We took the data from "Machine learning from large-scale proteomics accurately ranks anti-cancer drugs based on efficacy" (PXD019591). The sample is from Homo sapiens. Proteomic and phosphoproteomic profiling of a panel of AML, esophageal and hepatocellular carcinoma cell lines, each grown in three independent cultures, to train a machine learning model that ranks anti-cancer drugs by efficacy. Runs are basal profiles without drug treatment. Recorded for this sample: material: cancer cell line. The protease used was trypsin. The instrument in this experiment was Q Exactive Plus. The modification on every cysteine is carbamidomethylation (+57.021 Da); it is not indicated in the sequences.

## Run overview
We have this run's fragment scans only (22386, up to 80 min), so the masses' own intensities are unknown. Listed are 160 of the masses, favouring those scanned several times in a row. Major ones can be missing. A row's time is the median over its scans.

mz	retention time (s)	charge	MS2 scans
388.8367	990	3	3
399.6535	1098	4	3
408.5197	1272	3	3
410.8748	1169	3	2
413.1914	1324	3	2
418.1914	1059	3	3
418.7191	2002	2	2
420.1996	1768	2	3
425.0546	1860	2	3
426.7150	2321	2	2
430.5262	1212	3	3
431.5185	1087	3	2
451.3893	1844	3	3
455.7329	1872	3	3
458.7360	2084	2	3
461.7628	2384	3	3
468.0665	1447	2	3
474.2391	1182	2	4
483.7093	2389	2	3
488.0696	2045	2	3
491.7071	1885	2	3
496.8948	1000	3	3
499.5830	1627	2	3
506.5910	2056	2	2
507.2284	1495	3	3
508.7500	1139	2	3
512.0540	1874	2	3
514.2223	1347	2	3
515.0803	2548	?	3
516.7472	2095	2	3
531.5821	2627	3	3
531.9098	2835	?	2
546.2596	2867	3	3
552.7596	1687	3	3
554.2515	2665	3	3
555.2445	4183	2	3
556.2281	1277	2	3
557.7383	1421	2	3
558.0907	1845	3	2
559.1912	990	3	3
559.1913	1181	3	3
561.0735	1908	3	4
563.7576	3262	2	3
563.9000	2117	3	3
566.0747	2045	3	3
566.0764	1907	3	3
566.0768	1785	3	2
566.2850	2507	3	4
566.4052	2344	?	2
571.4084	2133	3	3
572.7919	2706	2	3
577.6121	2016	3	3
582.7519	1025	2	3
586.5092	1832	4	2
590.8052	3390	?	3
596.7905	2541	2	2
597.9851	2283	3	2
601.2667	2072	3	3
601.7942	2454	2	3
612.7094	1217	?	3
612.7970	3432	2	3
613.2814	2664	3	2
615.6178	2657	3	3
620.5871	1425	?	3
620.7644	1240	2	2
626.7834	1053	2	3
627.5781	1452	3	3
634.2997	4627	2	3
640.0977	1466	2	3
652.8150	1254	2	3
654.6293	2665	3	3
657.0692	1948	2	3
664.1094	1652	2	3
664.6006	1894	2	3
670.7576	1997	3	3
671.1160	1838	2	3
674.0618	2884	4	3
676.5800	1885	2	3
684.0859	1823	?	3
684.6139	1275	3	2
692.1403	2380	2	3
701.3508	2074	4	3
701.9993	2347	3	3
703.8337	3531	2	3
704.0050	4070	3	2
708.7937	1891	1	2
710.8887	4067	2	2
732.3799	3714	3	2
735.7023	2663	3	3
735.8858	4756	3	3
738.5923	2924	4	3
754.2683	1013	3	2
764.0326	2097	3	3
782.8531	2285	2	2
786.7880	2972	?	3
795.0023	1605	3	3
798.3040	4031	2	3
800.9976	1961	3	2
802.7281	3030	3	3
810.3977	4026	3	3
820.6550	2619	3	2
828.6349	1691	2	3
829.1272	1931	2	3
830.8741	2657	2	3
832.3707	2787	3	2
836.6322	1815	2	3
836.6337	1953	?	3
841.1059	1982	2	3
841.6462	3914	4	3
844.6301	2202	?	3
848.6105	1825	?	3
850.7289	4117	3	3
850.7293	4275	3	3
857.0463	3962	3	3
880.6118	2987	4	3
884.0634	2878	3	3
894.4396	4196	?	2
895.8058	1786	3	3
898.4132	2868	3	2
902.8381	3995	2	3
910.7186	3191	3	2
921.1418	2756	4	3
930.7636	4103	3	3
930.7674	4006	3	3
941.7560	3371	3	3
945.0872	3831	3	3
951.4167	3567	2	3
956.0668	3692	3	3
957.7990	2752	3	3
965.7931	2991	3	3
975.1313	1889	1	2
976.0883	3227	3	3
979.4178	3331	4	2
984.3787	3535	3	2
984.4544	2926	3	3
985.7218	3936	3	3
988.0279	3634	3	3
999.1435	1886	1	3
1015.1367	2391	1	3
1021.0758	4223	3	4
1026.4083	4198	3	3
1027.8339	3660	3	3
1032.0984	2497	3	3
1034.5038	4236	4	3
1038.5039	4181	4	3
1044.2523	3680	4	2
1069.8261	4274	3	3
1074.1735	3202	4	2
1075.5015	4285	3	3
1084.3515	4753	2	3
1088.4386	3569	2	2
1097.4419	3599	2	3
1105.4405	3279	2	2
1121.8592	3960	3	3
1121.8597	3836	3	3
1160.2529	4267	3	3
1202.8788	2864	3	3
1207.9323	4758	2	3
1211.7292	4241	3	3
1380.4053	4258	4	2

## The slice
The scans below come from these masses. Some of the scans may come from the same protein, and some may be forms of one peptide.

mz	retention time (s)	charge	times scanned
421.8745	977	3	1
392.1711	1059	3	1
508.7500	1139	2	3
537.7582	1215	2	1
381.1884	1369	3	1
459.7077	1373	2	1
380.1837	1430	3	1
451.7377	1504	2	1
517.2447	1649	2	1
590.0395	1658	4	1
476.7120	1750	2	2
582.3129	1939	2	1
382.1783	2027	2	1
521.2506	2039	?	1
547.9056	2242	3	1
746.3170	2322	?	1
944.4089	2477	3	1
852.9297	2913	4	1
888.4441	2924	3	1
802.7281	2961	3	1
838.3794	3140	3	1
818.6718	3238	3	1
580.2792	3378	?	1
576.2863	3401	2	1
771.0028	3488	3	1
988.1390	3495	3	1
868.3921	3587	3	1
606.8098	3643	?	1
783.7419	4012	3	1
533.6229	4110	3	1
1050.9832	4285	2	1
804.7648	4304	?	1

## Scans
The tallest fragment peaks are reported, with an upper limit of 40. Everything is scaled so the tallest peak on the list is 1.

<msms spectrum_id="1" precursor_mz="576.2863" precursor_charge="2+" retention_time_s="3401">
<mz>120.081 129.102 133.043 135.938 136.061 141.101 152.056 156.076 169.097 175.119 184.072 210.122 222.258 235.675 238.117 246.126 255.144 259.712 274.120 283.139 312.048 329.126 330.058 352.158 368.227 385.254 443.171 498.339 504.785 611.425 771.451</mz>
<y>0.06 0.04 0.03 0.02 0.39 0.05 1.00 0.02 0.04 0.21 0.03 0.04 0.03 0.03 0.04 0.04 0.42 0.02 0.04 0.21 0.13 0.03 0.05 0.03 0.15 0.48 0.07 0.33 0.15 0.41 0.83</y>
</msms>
Annotated peaks:
175.119	y1
385.254	y3
498.339	y4
611.425	y5
771.451	y6
368.227	y3-NH3
184.072	b2-H3PO4
283.139	b3-H3PO4
443.171	b4-H3PO4
246.126	int(CI-CO)
274.120	int(CI)
133.043	imm(C(cam))
Peptide call: NS[Phospho]VCIIPLR
Assignment confidence: secure
Runners-up: n/a
Protein: U3 small nucleolar RNA-interacting protein 2 (RRP9, O43818)

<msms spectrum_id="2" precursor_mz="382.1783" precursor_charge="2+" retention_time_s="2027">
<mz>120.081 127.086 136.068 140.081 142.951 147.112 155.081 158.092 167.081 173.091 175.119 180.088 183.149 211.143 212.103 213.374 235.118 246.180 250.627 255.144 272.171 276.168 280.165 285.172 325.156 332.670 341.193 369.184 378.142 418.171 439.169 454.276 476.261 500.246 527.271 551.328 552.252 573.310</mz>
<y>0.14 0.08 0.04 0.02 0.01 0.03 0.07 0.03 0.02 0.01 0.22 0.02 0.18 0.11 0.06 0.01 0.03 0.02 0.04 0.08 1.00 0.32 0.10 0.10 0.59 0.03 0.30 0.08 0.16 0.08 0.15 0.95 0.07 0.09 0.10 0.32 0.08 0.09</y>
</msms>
Annotated peaks:
175.119	y1
272.171	y2
439.169	y3
552.252	y4
325.156	y5++
212.103	b3
158.092	y1-NH3
255.144	y2-NH3
341.193	y3-H3PO4
454.276	y4-H3PO4
551.328	y5-H3PO4
276.168	y5-H3PO4++
127.086	int(GP-CO)
155.081	int(GP)
183.149	int(PL-CO)
211.143	int(PL)
378.142	int(PLS[Phospho])
Peptide call: GGPLS[Phospho]PR
Assignment confidence: secure
Runners-up: n/a
Protein: Trinucleotide repeat-containing gene 18 protein (TNRC18, O15417)

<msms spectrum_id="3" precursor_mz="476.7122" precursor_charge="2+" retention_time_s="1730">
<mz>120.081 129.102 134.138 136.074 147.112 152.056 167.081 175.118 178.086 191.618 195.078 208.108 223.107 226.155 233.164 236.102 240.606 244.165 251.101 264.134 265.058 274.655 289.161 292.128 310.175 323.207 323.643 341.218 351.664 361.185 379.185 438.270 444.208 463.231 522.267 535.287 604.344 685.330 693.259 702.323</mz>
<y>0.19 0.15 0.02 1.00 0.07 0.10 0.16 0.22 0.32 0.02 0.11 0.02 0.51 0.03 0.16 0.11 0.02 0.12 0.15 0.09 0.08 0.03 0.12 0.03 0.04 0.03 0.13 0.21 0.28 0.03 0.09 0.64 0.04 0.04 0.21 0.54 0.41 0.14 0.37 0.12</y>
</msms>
Annotated peaks:
147.112	y1
244.165	y2
341.218	y3
438.270	y4
702.323	y6
351.664	y6++
251.101	b2
129.102	y1-H2O
226.155	y2-H2O
323.207	y3-H2O
604.344	y6-H3PO4
223.107	a2
265.058	int(PS[Phospho])
136.074	imm(Y)
Peptide call: YSPS[Phospho]PPPK
Assignment confidence: secure
Runners-up: n/a
Protein: Serine/arginine repetitive matrix protein 1 (SRRM1, Q8IYB3)

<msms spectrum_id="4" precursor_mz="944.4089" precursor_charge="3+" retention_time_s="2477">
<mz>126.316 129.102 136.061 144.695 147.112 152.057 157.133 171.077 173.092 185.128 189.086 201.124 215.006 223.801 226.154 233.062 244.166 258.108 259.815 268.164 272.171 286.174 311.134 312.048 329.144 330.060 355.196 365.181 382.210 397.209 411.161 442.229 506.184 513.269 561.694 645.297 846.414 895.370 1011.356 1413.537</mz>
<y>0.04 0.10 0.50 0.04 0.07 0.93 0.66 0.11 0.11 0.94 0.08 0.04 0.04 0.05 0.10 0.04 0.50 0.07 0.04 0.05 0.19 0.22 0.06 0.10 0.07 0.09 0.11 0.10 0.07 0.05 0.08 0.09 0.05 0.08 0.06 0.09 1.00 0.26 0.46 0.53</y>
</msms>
Annotated peaks:
147.112	y1
244.166	y2
411.161	y3
1011.356	y8
506.184	y8++
1413.537	y12
185.128	b2
286.174	b3
846.414	b17++
129.102	y1-H2O
226.154	y2-H2O
561.694	y9-H2O++
268.164	b3-H2O
355.196	b4-H2O
442.229	b5-H2O
513.269	b6-H2O
157.133	a2
171.077	int(TS-H2O)
173.092	int(AT)
189.086	int(TS)
201.124	int(IS)
Peptide call: LATSSASSQSHTFISSVESECHSS[Phospho]PK
Assignment confidence: favoured
Runners-up: LATSSASSQSHTFISSVESECHS[Phospho]SPK - outside chance
Same sequence; the site is what is uncertain.
Protein: Serine/threonine-protein kinase greatwall (MASTL, Q96GX5)

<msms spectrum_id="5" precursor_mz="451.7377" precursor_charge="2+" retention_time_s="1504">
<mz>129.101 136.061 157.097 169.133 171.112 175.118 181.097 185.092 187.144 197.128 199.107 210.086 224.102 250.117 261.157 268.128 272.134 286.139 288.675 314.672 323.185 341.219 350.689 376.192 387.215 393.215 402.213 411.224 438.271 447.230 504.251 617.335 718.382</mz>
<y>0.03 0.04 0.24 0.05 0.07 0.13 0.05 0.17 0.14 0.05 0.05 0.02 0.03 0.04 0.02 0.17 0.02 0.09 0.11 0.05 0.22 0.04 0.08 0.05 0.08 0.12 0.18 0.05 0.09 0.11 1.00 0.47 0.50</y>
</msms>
Annotated peaks:
175.118	y1
376.192	y3
447.230	y4
504.251	y5
617.335	y6
718.382	y7
185.092	b2
286.139	b3
272.134	y2-NH3
350.689	y7-H2O++
268.128	b3-H2O
157.097	a2
171.112	int(LG)
181.097	int(PT-H2O)
199.107	int(PT)
Peptide call: SPTLGASNR
Assignment confidence: secure
Runners-up: n/a
Protein: Myeloperoxidase (MPO, P05164)

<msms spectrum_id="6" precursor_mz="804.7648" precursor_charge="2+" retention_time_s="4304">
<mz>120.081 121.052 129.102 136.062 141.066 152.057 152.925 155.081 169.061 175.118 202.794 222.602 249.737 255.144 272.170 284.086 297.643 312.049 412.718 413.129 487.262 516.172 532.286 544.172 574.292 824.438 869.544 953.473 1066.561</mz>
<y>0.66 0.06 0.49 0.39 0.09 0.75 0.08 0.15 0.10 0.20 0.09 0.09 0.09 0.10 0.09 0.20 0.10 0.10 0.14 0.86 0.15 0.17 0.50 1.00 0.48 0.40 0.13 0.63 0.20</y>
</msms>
Annotated peaks:
175.118	y1
Peptide call: KMCCCS[Phospho]Y[Phospho]NIGR
Assignment confidence: uncertain
Runners-up: n/a
Protein: Fibrillin-1 (FBN1, P35555), if the peptide is right

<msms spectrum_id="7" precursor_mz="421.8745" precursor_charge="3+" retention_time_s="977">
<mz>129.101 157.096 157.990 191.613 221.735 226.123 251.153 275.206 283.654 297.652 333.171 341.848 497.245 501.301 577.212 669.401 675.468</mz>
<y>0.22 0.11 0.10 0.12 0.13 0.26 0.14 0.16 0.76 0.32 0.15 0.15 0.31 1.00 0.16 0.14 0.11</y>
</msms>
Annotated peaks:
275.206	y2
501.301	y4
251.153	y4++
669.401	y6
129.101	y1-H2O
497.245	b5-H3PO4
577.212	b5-H2O
297.652	b6-H3PO4++
333.171	b7-H3PO4++
Peptide call: SRS[Phospho]PSPAPEKK
Assignment confidence: uncertain
Runners-up: SRSPS[Phospho]PAPEKK - outside chance; S[Phospho]RSPSPAPEKK - outside chance
Same sequence; the site is what is uncertain.
Protein: Serine/arginine repetitive matrix protein 1 (SRRM1, Q8IYB3)

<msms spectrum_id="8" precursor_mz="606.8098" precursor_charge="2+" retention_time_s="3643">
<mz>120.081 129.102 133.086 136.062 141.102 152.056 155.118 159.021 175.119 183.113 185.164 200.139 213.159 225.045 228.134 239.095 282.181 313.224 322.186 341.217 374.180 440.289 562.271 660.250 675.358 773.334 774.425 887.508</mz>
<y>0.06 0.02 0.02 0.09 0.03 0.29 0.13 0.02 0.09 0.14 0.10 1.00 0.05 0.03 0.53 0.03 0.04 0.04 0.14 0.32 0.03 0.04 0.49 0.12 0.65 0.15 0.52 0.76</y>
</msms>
Annotated peaks:
175.119	y1
322.186	y2
660.250	y5
773.334	y6
228.134	b2
341.217	b3
440.289	b4
562.271	y5-H3PO4
675.358	y6-H3PO4
774.425	y7-H3PO4
887.508	y8-H3PO4
200.139	a2
313.224	a3
185.164	int(LV-CO)
213.159	int(LV)
120.081	imm(F)
Peptide call: NILVLGNS[Phospho]FR
Assignment confidence: secure
Runners-up: n/a
Protein: Zinc finger protein 407 (ZNF407, Q9C0G0)

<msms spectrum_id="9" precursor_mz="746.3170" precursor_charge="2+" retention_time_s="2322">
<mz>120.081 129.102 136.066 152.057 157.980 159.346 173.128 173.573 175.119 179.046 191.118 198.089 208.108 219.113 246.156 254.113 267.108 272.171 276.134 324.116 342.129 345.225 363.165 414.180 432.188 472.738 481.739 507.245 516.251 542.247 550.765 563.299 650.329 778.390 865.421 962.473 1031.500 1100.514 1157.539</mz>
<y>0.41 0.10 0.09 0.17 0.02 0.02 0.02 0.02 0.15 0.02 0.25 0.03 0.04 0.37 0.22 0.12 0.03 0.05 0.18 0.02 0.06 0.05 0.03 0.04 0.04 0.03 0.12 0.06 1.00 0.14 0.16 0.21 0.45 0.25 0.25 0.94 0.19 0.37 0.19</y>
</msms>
Annotated peaks:
175.119	y1
246.156	y2
345.225	y3
563.299	y5
650.329	y6
778.390	y7
865.421	y8
962.473	y9
481.739	y9++
219.113	b2
276.134	b3
363.165	b4
472.738	y9-H2O++
1031.500	y10-H3PO4
516.251	y10-H3PO4++
432.188	b5-H3PO4
191.118	a2
120.081	imm(F)
Peptide call: FAGSS[Phospho]PSQSSMVAR
Assignment confidence: secure
Runners-up: n/a
Protein: Interleukin-1 receptor-associated kinase 1 (IRAK1, P51617)

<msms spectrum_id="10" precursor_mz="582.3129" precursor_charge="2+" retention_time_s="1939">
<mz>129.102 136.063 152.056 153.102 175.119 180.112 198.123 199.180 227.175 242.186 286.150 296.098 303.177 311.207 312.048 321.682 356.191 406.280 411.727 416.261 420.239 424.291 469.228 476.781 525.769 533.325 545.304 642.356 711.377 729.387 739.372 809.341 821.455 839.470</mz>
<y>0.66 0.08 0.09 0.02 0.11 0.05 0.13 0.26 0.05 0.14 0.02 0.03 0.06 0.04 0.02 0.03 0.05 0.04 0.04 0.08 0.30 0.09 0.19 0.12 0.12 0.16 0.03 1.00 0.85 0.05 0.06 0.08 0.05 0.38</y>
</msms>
Annotated peaks:
175.119	y1
303.177	y2
416.261	y3
545.304	y4
642.356	y5
321.682	y5++
469.228	y7++
525.769	y8++
227.175	b2
286.150	y2-NH3
711.377	y6-H3PO4
356.191	y6-H3PO4++
839.470	y7-H3PO4
420.239	y7-H3PO4++
476.781	y8-H3PO4++
424.291	b4-H3PO4
199.180	a2
533.325	parent-H3PO4++
242.186	int(LK)
296.098	int(KS[Phospho])
Peptide call: ILKS[Phospho]PEIQR
Assignment confidence: secure
Runners-up: n/a
Protein: Large ribosomal subunit protein uL4 (RPL4, P36578)

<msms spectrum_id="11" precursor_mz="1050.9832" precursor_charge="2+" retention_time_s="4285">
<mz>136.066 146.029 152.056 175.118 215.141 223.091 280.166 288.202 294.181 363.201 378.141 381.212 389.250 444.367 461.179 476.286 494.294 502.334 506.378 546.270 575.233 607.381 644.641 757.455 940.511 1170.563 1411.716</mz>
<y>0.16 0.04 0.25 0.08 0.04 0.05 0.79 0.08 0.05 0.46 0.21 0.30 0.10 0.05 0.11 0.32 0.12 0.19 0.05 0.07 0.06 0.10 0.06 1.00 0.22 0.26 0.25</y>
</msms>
Annotated peaks:
175.118	y1
288.202	y2
389.250	y3
502.334	y4
757.455	y7
378.141	b3
940.511	y9-H3PO4
1170.563	y11-H3PO4
1411.716	y13-H3PO4
280.166	b3-H3PO4
381.212	b4-H3PO4
461.179	b4-H2O
494.294	b5-H3PO4
607.381	b6-H3PO4
215.141	int(LT)
Peptide call: S[Phospho]PLTILQDDNS[Phospho]PGTLTLR
Assignment confidence: secure
Runners-up: n/a
Protein: Cell division cycle-associated protein 3 (CDCA3, Q99618)

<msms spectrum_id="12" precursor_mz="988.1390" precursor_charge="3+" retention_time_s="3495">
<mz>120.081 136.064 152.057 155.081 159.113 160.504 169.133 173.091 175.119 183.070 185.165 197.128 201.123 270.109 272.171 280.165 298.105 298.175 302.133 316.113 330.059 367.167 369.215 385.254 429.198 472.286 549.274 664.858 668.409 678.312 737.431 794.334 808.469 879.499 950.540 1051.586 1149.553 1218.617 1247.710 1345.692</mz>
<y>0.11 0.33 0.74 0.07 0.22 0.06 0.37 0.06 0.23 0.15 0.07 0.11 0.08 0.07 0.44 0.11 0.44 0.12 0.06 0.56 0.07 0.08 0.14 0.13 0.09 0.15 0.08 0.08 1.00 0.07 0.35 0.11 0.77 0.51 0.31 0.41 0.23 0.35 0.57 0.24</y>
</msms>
Annotated peaks:
175.119	y1
272.171	y2
385.254	y3
472.286	y4
668.409	y6
1149.553	y11
1345.692	y13
316.113	b3
429.198	b4
737.431	y7-H3PO4
369.215	y7-H3PO4++
808.469	y8-H3PO4
879.499	y9-H3PO4
950.540	y10-H3PO4
1051.586	y11-H3PO4
1247.710	y13-H3PO4
1218.617	y25-H3PO4++
298.105	b3-H2O
173.091	a2
169.133	int(PV-CO)
197.128	int(PV)
201.123	int(VT)
280.165	int(TPV-H2O)
298.175	int(TPV)
120.081	imm(F)
Peptide call: EADLPMTAASHSSAFTPVTAAAS[Phospho]PVSLPR
Assignment confidence: probable
Runners-up: n/a
Protein: DDB1- and CUL4-associated factor 1 (DCAF1, Q9Y4B6)

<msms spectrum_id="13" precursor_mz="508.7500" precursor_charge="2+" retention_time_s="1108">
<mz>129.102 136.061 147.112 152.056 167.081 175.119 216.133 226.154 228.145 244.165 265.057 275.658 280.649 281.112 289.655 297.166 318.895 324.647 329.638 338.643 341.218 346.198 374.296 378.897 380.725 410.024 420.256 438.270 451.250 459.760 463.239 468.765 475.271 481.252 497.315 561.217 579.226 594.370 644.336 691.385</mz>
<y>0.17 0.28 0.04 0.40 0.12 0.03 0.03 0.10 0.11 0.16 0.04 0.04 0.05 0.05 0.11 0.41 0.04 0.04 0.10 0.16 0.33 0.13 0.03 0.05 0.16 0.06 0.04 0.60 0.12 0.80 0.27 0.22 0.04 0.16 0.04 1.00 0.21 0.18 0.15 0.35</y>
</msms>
Annotated peaks:
147.112	y1
244.165	y2
341.218	y3
438.270	y4
228.145	b2
579.226	b5
338.643	b6++
129.102	y1-H2O
226.154	y2-H2O
420.256	y4-H2O
297.166	b3-H3PO4
481.252	b5-H3PO4
561.217	b5-H2O
281.112	b5-H2O++
289.655	b6-H3PO4++
329.638	b6-H2O++
459.760	parent-H3PO4++
265.057	int(S[Phospho]P)
Peptide call: RAS[Phospho]PSPPPK
Assignment confidence: probable
Runners-up: n/a
Protein: Serine/arginine repetitive matrix protein 1 (SRRM1, Q8IYB3)

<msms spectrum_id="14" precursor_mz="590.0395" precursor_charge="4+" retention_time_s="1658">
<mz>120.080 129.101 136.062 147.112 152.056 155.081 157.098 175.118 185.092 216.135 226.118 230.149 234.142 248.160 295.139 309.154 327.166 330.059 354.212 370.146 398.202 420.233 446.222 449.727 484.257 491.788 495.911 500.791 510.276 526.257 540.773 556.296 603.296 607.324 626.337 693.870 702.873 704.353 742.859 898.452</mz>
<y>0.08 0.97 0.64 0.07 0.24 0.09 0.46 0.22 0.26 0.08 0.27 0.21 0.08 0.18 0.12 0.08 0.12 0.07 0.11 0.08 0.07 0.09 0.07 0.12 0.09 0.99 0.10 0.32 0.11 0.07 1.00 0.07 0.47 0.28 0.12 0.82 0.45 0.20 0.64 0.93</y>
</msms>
Annotated peaks:
147.112	y1
248.160	y2
603.296	y5
898.452	y8
449.727	y8++
626.337	y11++
230.149	b2
129.101	y1-H2O
226.118	int(AGP)
309.154	int(PTQ-H2O)
327.166	int(PTQ)
354.212	int(PQK)
398.202	int(PTQA)
526.257	int(PTQAAG)
Peptide call: TKPTQAAGPSS[Phospho]PQKPPTPEETK
Assignment confidence: uncertain
Runners-up: TKPTQAAGPS[Phospho]SPQKPPTPEETK - outside chance; TKPT[Phospho]QAAGPSSPQKPPTPEETK - outside chance
Same sequence; the site is what is uncertain.
Protein: DNA repair protein XRCC1 (XRCC1, P18887)

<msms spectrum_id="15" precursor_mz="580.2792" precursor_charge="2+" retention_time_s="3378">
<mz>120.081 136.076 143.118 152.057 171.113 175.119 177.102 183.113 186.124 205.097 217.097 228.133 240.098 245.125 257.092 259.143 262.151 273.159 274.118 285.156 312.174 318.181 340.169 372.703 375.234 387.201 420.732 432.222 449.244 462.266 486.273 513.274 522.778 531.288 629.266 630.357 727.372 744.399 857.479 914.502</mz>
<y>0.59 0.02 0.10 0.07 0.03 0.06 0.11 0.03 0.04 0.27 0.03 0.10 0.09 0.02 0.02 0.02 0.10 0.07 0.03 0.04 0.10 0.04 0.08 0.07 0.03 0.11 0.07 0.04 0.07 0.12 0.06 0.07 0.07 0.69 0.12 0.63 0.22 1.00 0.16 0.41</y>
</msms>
Annotated peaks:
175.119	y1
262.151	y2
375.234	y3
462.266	y4
629.266	y5
205.097	b2
318.181	b3
432.222	b4
531.288	b5
245.125	y2-NH3
630.357	y6-H3PO4
744.399	y7-H3PO4
372.703	y7-H3PO4++
857.479	y8-H3PO4
914.502	y9-H3PO4
177.102	a2
143.118	int(GL-CO)
171.113	int(GL)
228.133	int(LN)
285.156	int(GLN)
120.081	imm(F)
Peptide call: FGLNVS[Phospho]SISR
Assignment confidence: secure
Runners-up: n/a
Protein: SAP domain-containing ribonucleoprotein (SARNP, P82979)

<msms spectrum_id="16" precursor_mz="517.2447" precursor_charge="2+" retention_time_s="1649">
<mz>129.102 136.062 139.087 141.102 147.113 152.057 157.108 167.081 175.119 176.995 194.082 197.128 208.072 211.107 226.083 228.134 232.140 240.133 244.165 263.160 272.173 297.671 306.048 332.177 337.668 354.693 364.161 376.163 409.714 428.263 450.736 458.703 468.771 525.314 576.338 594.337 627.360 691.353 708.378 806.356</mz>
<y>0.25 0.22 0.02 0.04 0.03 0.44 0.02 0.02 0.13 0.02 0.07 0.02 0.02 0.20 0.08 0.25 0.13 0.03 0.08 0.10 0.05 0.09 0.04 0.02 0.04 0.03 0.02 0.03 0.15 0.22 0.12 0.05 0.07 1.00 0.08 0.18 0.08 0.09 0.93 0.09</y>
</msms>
Annotated peaks:
175.119	y1
232.140	y2
428.263	y4
525.314	y5
263.160	y5++
806.356	y7
228.134	b2
157.108	y1-H2O
594.337	y6-H3PO4
297.671	y6-H3PO4++
708.378	y7-H3PO4
354.693	y7-H3PO4++
458.703	y8-H2O++
211.107	b2-NH3
197.128	int(PV)
Peptide call: VQNS[Phospho]PPVGR
Assignment confidence: secure
Runners-up: n/a
Protein: Transforming acidic coiled-coil-containing protein 2 (TACC2, O95359)

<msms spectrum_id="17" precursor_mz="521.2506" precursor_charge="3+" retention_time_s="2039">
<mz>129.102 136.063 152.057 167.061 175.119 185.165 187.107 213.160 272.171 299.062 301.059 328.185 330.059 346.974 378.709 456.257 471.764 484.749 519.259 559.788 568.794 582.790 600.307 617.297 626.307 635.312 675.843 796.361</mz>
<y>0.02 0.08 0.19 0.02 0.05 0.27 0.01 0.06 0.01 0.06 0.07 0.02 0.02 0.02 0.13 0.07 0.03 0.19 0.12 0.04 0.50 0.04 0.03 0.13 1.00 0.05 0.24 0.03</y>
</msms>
Annotated peaks:
175.119	y1
456.257	y4
600.307	y6
378.709	y7++
484.749	y9++
213.160	b2
328.185	b3
519.259	y10-H3PO4++
568.794	y11-H3PO4++
626.307	y12-H3PO4++
675.843	y13-H3PO4++
185.165	a2
Peptide call: LVDVS[Phospho]PDRGSPPSR
Assignment confidence: secure
Runners-up: n/a
Protein: G2 and S phase-expressed protein 1 (GTSE1, Q9NYZ3)

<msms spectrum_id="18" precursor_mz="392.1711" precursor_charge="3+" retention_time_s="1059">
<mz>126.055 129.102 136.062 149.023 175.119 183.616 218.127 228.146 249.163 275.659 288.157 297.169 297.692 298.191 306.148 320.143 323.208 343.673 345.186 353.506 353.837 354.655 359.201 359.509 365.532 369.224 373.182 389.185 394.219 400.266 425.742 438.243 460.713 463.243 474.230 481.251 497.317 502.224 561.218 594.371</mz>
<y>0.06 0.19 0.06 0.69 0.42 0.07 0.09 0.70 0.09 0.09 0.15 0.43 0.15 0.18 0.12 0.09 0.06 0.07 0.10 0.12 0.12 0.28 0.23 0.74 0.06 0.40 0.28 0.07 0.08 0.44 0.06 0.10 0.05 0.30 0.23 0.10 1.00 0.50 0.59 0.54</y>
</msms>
Annotated peaks:
175.119	y1
369.224	y3
373.182	b3
502.224	b4
320.143	b5++
438.243	y4-H3PO4
288.157	y5-H3PO4++
460.713	y8-H3PO4++
354.655	b6-H3PO4++
345.186	a3
474.230	a4
359.509	parent-H3PO4+++
Peptide call: RSEEHS[Phospho]PPR
Assignment confidence: secure
Runners-up: n/a
Protein: RNA-binding protein 12B (RBM12B, Q8IXT5)

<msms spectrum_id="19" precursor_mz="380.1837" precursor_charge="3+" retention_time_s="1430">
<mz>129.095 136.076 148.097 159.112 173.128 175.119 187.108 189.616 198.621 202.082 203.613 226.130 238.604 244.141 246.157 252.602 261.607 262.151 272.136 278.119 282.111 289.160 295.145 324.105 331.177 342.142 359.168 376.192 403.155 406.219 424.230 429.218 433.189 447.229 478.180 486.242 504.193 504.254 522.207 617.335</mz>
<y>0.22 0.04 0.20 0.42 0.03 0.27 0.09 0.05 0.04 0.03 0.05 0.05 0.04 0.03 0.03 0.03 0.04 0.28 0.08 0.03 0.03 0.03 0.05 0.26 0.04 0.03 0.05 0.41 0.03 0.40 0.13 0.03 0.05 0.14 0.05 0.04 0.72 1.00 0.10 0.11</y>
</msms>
Relative to scan 5, this peptide measures about 236.07 Da heavier. Shared peaks include scan 5's y1, y3, y4, y5 and y6. Moved by the same mass: scan 5's b3 to 522.207 (b4 here).
Annotated peaks:
175.119	y1
289.160	y2
376.192	y3
447.229	y4
504.254	y5
617.335	y6
324.105	b2
522.207	b4
261.607	b4++
272.136	y2-NH3
359.168	y3-NH3
429.218	y4-H2O
486.242	y5-H2O
226.130	b2-H3PO4
424.230	b4-H3PO4
504.193	b4-H2O
252.602	b4-H2O++
202.082	int(SN)
Peptide call: RS[Phospho]PTLGASNR
Assignment confidence: secure
Runners-up: n/a
Protein: Myeloperoxidase (MPO, P05164)

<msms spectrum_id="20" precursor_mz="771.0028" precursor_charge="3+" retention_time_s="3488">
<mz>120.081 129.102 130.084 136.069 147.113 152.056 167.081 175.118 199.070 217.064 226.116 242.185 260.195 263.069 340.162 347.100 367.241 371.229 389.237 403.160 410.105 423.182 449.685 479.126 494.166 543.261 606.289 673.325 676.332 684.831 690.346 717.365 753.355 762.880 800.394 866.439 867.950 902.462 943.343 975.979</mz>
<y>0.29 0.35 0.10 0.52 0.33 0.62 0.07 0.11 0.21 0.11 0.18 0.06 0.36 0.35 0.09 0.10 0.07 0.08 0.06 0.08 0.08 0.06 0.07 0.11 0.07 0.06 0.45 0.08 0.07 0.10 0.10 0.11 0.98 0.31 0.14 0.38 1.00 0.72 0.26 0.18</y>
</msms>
Annotated peaks: no ion series assigned
Peptide call: none found

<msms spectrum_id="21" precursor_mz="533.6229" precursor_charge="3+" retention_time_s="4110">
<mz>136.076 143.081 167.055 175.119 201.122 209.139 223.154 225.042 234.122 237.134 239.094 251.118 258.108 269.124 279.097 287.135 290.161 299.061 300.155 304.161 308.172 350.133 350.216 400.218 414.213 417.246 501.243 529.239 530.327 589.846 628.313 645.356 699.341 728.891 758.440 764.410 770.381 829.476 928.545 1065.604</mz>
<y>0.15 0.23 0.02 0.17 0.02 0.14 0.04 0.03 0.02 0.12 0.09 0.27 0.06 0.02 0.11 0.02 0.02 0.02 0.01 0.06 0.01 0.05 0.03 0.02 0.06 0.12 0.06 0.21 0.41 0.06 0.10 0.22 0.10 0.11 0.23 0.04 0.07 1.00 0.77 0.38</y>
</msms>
Annotated peaks:
175.119	y1
304.161	y2
417.246	y3
530.327	y4
645.356	y5
758.440	y6
829.476	y7
928.545	y8
1065.604	y9
589.846	y10++
728.891	y12++
764.410	y13++
143.081	b2
258.108	b3
770.381	b7
287.135	y2-NH3
400.218	y3-NH3
209.139	int(HV-CO)
237.134	int(HV)
279.097	int(DY)
300.155	int(ALD)
308.172	int(HVA)
350.133	int(ADY)
350.216	int(LHV)
414.213	int(YLH)
529.239	int(DYLH)
136.076	imm(Y)
Peptide call: AADYLHVALDLLER
Assignment confidence: secure
Runners-up: n/a
Protein: Myeloperoxidase (MPO, P05164)

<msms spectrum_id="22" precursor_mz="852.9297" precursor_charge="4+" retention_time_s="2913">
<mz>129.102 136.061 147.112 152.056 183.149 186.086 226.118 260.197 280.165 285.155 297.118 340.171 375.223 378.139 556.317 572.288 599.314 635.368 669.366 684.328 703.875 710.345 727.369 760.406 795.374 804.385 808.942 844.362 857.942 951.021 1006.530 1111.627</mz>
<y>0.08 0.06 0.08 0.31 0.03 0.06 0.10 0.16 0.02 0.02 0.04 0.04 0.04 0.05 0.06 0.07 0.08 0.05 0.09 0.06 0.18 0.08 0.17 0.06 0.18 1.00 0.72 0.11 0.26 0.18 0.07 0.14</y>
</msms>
Annotated peaks:
147.112	y1
260.197	y2
1111.627	y9
556.317	y9++
669.366	y11++
572.288	y14+++
599.314	b5
727.369	b6
129.102	y1-H2O
703.875	y12-H3PO4++
808.942	y14-H3PO4++
951.021	y17-H3PO4++
226.118	b2-NH3
710.345	b6-NH3
186.086	int(QG)
285.155	int(GVQ)
378.139	int(PIS[Phospho])
Peptide call: NKENLQPQSSGVQGQVPIS[Phospho]PEPLQRPEMLK
Assignment confidence: probable
Runners-up: n/a
Protein: CUE domain-containing protein 2 (CUEDC2, Q9H467)

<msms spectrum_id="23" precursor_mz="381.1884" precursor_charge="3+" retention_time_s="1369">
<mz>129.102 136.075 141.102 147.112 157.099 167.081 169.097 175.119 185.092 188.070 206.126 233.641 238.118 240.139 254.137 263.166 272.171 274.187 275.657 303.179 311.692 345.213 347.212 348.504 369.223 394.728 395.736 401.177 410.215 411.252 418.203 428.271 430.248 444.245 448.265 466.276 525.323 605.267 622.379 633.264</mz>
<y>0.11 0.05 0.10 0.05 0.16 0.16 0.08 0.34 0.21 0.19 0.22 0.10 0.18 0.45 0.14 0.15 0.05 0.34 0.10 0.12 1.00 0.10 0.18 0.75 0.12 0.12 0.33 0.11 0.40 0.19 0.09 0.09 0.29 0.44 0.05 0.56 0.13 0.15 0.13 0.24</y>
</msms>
Annotated peaks:
175.119	y1
428.271	y3
525.323	y4
263.166	y4++
622.379	y5
311.692	y5++
347.212	y6++
395.736	y7++
185.092	b2
206.126	y3-NH3++
303.179	y5-NH3++
430.248	y8-H3PO4++
167.081	b2-H2O
157.099	a2
141.102	int(PA-CO)
169.097	int(PA)
448.265	int(PPPR)
Peptide call: SPS[Phospho]PAPPPRR
Assignment confidence: secure
Runners-up: n/a
Protein: Serine/arginine repetitive matrix protein 1 (SRRM1, Q8IYB3)

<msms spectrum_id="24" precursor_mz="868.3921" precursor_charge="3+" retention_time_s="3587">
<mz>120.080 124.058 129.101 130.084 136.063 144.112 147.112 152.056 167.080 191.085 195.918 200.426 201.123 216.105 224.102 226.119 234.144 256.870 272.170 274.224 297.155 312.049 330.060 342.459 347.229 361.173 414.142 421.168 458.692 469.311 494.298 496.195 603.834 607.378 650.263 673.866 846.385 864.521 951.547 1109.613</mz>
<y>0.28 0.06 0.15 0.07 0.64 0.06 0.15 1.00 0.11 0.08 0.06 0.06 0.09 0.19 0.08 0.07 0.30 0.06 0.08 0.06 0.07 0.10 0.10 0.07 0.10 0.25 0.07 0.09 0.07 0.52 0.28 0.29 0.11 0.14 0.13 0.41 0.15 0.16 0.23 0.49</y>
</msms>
Annotated peaks:
147.112	y1
234.144	y2
347.229	y3
494.298	y4
607.378	y5
864.521	y8
951.547	y9
1109.613	y11
603.834	y12++
129.101	y1-H2O
130.084	y1-NH3
673.866	y14-H3PO4++
496.195	b5-H3PO4
650.263	b7-H3PO4
414.142	b8-H2O++
846.385	b9-H3PO4
191.085	a2
201.123	int(LS)
120.080	imm(F)
Peptide call: SMAHS[Phospho]PGPVSQAS[Phospho]PGTSSAVLFLSK
Assignment confidence: favoured
Runners-up: S[Phospho]MAHSPGPVSQAS[Phospho]PGTSSAVLFLSK - outside chance; SMAHS[Phospho]PGPVS[Phospho]QASPGTSSAVLFLSK - outside chance
Same sequence; the site is what is uncertain.
Protein: [F-actin]-monooxygenase MICAL1 (MICAL1, Q8TDZ2)

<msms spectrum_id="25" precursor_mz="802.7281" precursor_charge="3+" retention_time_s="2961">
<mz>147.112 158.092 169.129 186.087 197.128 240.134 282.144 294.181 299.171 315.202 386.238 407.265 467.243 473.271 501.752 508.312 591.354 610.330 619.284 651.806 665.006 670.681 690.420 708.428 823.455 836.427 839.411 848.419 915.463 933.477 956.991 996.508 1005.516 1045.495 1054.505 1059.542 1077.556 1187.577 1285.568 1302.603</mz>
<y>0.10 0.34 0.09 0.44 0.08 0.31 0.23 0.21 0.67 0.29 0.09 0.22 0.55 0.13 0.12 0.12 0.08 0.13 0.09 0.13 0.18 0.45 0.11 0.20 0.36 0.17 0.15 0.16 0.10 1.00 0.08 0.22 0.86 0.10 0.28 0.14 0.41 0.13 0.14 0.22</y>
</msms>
Annotated peaks: no ion series assigned
Peptide call: unknown

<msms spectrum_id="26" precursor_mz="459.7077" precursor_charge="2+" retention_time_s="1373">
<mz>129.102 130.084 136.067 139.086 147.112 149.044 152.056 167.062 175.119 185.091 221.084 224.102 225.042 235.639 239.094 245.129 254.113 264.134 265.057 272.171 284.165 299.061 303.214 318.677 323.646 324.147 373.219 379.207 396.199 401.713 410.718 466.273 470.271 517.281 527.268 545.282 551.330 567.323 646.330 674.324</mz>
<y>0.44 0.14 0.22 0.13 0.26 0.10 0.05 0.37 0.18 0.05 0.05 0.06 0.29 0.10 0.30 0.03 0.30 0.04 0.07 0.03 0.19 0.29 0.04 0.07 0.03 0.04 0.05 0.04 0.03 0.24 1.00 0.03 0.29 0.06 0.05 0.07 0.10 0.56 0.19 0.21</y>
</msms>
Annotated peaks:
175.119	y1
373.219	y3
470.271	y4
235.639	y4++
567.323	y5
284.165	y5++
185.091	b2
318.677	y6-H3PO4++
254.113	b3-H3PO4
410.718	parent-H3PO4++
265.057	int(PS[Phospho])
Peptide call: SPS[Phospho]PPPTR
Assignment confidence: probable
Runners-up: S[Phospho]PSPPPTR - outside chance
Same sequence; the site is what is uncertain.
Protein: Serine/arginine repetitive matrix protein 1 (SRRM1, Q8IYB3)

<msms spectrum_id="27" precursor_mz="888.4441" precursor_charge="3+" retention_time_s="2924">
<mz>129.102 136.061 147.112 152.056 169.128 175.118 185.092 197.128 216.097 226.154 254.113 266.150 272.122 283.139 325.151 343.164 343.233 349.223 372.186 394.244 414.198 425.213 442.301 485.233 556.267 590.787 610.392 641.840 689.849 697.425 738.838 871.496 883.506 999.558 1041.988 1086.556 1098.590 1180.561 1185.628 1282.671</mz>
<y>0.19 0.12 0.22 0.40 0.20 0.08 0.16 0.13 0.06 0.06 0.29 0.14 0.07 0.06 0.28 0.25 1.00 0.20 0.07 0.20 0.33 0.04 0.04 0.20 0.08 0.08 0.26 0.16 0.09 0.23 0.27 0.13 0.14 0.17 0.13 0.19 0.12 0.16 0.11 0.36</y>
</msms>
Annotated peaks:
147.112	y1
343.233	y3
442.301	y4
610.392	y6
697.425	y7
883.506	y8
1098.590	y10
1185.628	y11
1282.671	y12
641.840	y12++
226.154	b2
394.244	b4
871.496	b9
999.558	b10
129.102	y1-H2O
1086.556	y21-H3PO4++
185.092	int(PS)
197.128	int(PV)
216.097	int(QS)
266.150	int(PPA)
Peptide call: KPPAPPSPVQSQS[Phospho]PSTNWSPAVPVK
Assignment confidence: favoured
Runners-up: KPPAPPSPVQS[Phospho]QSPSTNWSPAVPVK - outside chance
Same sequence; the site is what is uncertain.
Protein: Serine/arginine repetitive matrix protein 1 (SRRM1, Q8IYB3)

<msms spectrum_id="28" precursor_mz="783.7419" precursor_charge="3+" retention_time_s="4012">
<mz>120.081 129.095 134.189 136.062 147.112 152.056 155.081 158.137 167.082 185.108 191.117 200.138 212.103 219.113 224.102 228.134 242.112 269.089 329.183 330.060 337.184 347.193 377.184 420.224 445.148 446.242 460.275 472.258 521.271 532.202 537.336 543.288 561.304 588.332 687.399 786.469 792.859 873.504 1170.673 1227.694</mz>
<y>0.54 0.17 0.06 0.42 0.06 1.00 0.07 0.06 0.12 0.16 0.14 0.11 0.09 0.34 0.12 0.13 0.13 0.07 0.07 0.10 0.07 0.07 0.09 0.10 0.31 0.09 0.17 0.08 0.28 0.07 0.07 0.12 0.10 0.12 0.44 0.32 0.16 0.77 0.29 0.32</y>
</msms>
Annotated peaks:
147.112	y1
347.193	y3
460.275	y4
588.332	y5
687.399	y6
786.469	y7
873.504	y8
1170.673	y11
1227.694	y12
219.113	b2
377.184	b4
561.304	b6
200.138	y2-H2O
329.183	y3-H2O
543.288	b6-H2O
191.117	a2
155.081	int(GP)
224.102	int(GPS-H2O)
228.134	int(VQ)
242.112	int(GPS)
120.081	imm(F)
Peptide call: FAASALPS[Phospho]PTVGPSLSVVQLEAK
Assignment confidence: probable
Runners-up: FAASALPSPT[Phospho]VGPSLSVVQLEAK - outside chance
Same sequence; the site is what is uncertain.
Protein: Trinucleotide repeat-containing gene 18 protein (TNRC18, O15417)

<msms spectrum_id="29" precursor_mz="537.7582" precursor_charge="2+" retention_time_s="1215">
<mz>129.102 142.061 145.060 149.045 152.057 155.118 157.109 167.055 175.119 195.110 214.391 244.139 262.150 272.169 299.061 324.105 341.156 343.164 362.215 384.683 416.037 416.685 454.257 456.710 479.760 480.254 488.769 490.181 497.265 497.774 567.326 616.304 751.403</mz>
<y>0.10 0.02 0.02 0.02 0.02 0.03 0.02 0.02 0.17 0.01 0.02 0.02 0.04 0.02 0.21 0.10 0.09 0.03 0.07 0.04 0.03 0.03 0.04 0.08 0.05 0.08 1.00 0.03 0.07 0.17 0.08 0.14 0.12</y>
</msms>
Annotated peaks:
175.119	y1
567.326	y5
751.403	y7
324.105	b2
157.109	y1-H2O
490.181	b4-H2O
488.769	parent-H3PO4++
Peptide call: RS[Phospho]PSPPPTR
Assignment confidence: probable
Runners-up: n/a
Protein: Serine/arginine repetitive matrix protein 1 (SRRM1, Q8IYB3)

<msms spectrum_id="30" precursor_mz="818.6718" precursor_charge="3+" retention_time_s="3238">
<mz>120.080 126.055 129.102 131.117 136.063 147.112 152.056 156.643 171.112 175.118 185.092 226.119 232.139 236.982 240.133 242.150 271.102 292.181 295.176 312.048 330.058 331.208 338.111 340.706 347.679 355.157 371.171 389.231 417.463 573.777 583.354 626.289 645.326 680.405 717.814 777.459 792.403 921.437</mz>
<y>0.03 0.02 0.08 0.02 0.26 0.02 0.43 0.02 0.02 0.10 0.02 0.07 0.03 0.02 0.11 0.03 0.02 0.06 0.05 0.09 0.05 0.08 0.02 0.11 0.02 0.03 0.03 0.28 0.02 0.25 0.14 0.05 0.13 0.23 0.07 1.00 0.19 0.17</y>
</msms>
Annotated peaks:
175.118	y1
583.354	y5
292.181	y5++
680.405	y6
340.706	y6++
777.459	y7
389.231	y7++
171.112	b2
338.111	b3
240.133	b3-H3PO4
371.171	b4-H3PO4
Peptide call: IGS[Phospho]MS[Phospho]SVTSNKET[Phospho]DPPPPLTR
Assignment confidence: outside chance
Runners-up: IGS[Phospho]MSS[Phospho]VTSNKET[Phospho]DPPPPLTR - outside chance; IGS[Phospho]MS[Phospho]S[Phospho]VTSNKETDPPPPLTR - outside chance; IGS[Phospho]MSS[Phospho]VTS[Phospho]NKETDPPPPLTR - outside chance
Same sequence; the site is what is uncertain.
Protein: Protein ITPRID2 (ITPRID2, P28290), if the peptide is right

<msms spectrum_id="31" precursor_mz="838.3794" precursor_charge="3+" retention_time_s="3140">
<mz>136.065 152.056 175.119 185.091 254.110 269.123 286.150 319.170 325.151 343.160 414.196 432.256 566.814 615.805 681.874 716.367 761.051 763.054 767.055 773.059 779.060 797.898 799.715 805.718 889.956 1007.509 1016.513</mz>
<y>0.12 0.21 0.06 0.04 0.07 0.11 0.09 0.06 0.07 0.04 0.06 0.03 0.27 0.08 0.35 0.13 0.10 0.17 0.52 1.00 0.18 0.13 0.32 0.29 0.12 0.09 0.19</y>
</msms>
Annotated peaks:
175.119	y1
319.170	y3
432.256	y4
615.805	y10++
286.150	b2
566.814	y10-H3PO4++
716.367	y13-H3PO4++
797.898	y14-H3PO4++
889.956	y16-H3PO4++
269.123	b2-NH3
805.718	parent-H3PO4+++
Peptide call: ERPSS[Phospho]AIYPSDS[Phospho]FRQSLLGSR
Assignment confidence: outside chance
Runners-up: ERPSS[Phospho]AIYPSDSFRQS[Phospho]LLGSR - outside chance; ERPS[Phospho]SAIYPSDS[Phospho]FRQSLLGSR - outside chance; ERPS[Phospho]SAIYPSDSFRQS[Phospho]LLGSR - outside chance
Same sequence; the site is what is uncertain.
Protein: Rho guanine nucleotide exchange factor 2 (ARHGEF2, Q92974)

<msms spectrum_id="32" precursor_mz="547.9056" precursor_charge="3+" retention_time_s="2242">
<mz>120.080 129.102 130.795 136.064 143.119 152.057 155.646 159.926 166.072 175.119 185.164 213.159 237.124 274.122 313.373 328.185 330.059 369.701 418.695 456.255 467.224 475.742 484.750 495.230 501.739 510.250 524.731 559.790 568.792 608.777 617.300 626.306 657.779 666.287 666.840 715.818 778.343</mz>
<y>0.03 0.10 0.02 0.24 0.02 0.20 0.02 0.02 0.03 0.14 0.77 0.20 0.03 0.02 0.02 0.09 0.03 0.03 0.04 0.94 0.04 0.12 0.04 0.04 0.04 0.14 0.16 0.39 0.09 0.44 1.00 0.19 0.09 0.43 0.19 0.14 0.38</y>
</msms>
Compared with scan 17, this peptide measures about 79.97 Da heavier. The peaks in common include that scan's b2, b3, y1 and y4. Moved by the same mass, divided by the ion's charge: that scan's y7++ to 418.695, y9++ to 524.731.
Annotated peaks:
175.119	y1
456.255	y4
418.695	y7++
524.731	y9++
213.159	b2
328.185	b3
369.701	y7-H3PO4++
475.742	y9-H3PO4++
608.777	y11-H3PO4++
666.287	y12-H3PO4++
715.818	y13-H3PO4++
185.164	a2
Peptide call: LVDVS[Phospho]PDRGS[Phospho]PPSR
Assignment confidence: secure
Runners-up: n/a
Protein: G2 and S phase-expressed protein 1 (GTSE1, Q9NYZ3)

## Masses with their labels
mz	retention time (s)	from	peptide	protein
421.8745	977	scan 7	SRS[Phospho]PSPAPEKK (site uncertain)	SRRM1
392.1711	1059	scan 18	RSEEHS[Phospho]PPR	RBM12B
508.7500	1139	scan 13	RAS[Phospho]PSPPPK	SRRM1
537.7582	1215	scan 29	RS[Phospho]PSPPPTR	SRRM1
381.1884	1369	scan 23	SPS[Phospho]PAPPPRR	SRRM1
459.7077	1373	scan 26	SPS[Phospho]PPPTR (site uncertain)	SRRM1
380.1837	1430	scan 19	RS[Phospho]PTLGASNR	MPO
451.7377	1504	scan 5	SPTLGASNR	MPO
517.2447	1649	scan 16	VQNS[Phospho]PPVGR	TACC2
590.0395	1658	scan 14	TKPTQAAGPSS[Phospho]PQKPPTPEETK (site uncertain)	XRCC1
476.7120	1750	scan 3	YSPS[Phospho]PPPK	SRRM1
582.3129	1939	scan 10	ILKS[Phospho]PEIQR	RPL4
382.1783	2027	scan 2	GGPLS[Phospho]PR	TNRC18
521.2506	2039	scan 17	LVDVS[Phospho]PDRGSPPSR	GTSE1
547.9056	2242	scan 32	LVDVS[Phospho]PDRGS[Phospho]PPSR	GTSE1
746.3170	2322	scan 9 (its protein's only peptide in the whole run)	FAGSS[Phospho]PSQSSMVAR	IRAK1 (rests on one peptide)
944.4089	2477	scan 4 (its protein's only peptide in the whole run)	LATSSASSQSHTFISSVESECHSS[Phospho]PK (site uncertain)	MASTL (rests on one peptide)
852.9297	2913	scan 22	NKENLQPQSSGVQGQVPIS[Phospho]PEPLQRPEMLK	CUEDC2
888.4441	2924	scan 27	KPPAPPSPVQSQS[Phospho]PSTNWSPAVPVK (site uncertain)	SRRM1
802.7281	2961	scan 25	not assigned	-
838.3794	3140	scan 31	ERPSS[Phospho]AIYPSDS[Phospho]FRQSLLGSR (site uncertain)	ARHGEF2
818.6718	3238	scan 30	IGS[Phospho]MS[Phospho]SVTSNKET[Phospho]DPPPPLTR (only a guess)	ITPRID2, if the peptide is right
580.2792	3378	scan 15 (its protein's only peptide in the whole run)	FGLNVS[Phospho]SISR	SARNP (rests on one peptide)
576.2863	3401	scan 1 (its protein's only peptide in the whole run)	NS[Phospho]VCIIPLR	RRP9 (rests on one peptide)
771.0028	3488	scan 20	not assigned	-
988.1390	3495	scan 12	EADLPMTAASHSSAFTPVTAAAS[Phospho]PVSLPR	DCAF1
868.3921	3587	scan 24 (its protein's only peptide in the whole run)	SMAHS[Phospho]PGPVSQAS[Phospho]PGTSSAVLFLSK (site uncertain)	MICAL1 (rests on one peptide)
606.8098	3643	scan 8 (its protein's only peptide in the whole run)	NILVLGNS[Phospho]FR	ZNF407 (rests on one peptide)
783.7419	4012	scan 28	FAASALPS[Phospho]PTVGPSLSVVQLEAK (site uncertain)	TNRC18
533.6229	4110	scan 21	AADYLHVALDLLER	MPO
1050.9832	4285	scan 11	S[Phospho]PLTILQDDNS[Phospho]PGTLTLR	CDCA3
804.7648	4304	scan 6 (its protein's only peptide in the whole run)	KMCCCS[Phospho]Y[Phospho]NIGR (uncertain)	FBN1, if the peptide is right (rests on one peptide)

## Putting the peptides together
- Scans 2 and 28: 2 peptides of Trinucleotide repeat-containing gene 18 protein (TNRC18, O15417). These scans cover residues 1871-1893 and 2029-2035 of its 2968 residues.
- Scans 3, 7, 13, 23, 26, 27 and 29: 7 peptides of Serine/arginine repetitive matrix protein 1 (SRRM1, Q8IYB3). These scans cover residues 207-217, 548-556, 560-569, 604-611, 624-632 and 763-787 of its 904 residues.
- Scans 5, 19 and 21: 3 peptides of Myeloperoxidase (MPO, P05164). These scans cover residues 115-128 and 184-193 of its 745 residues.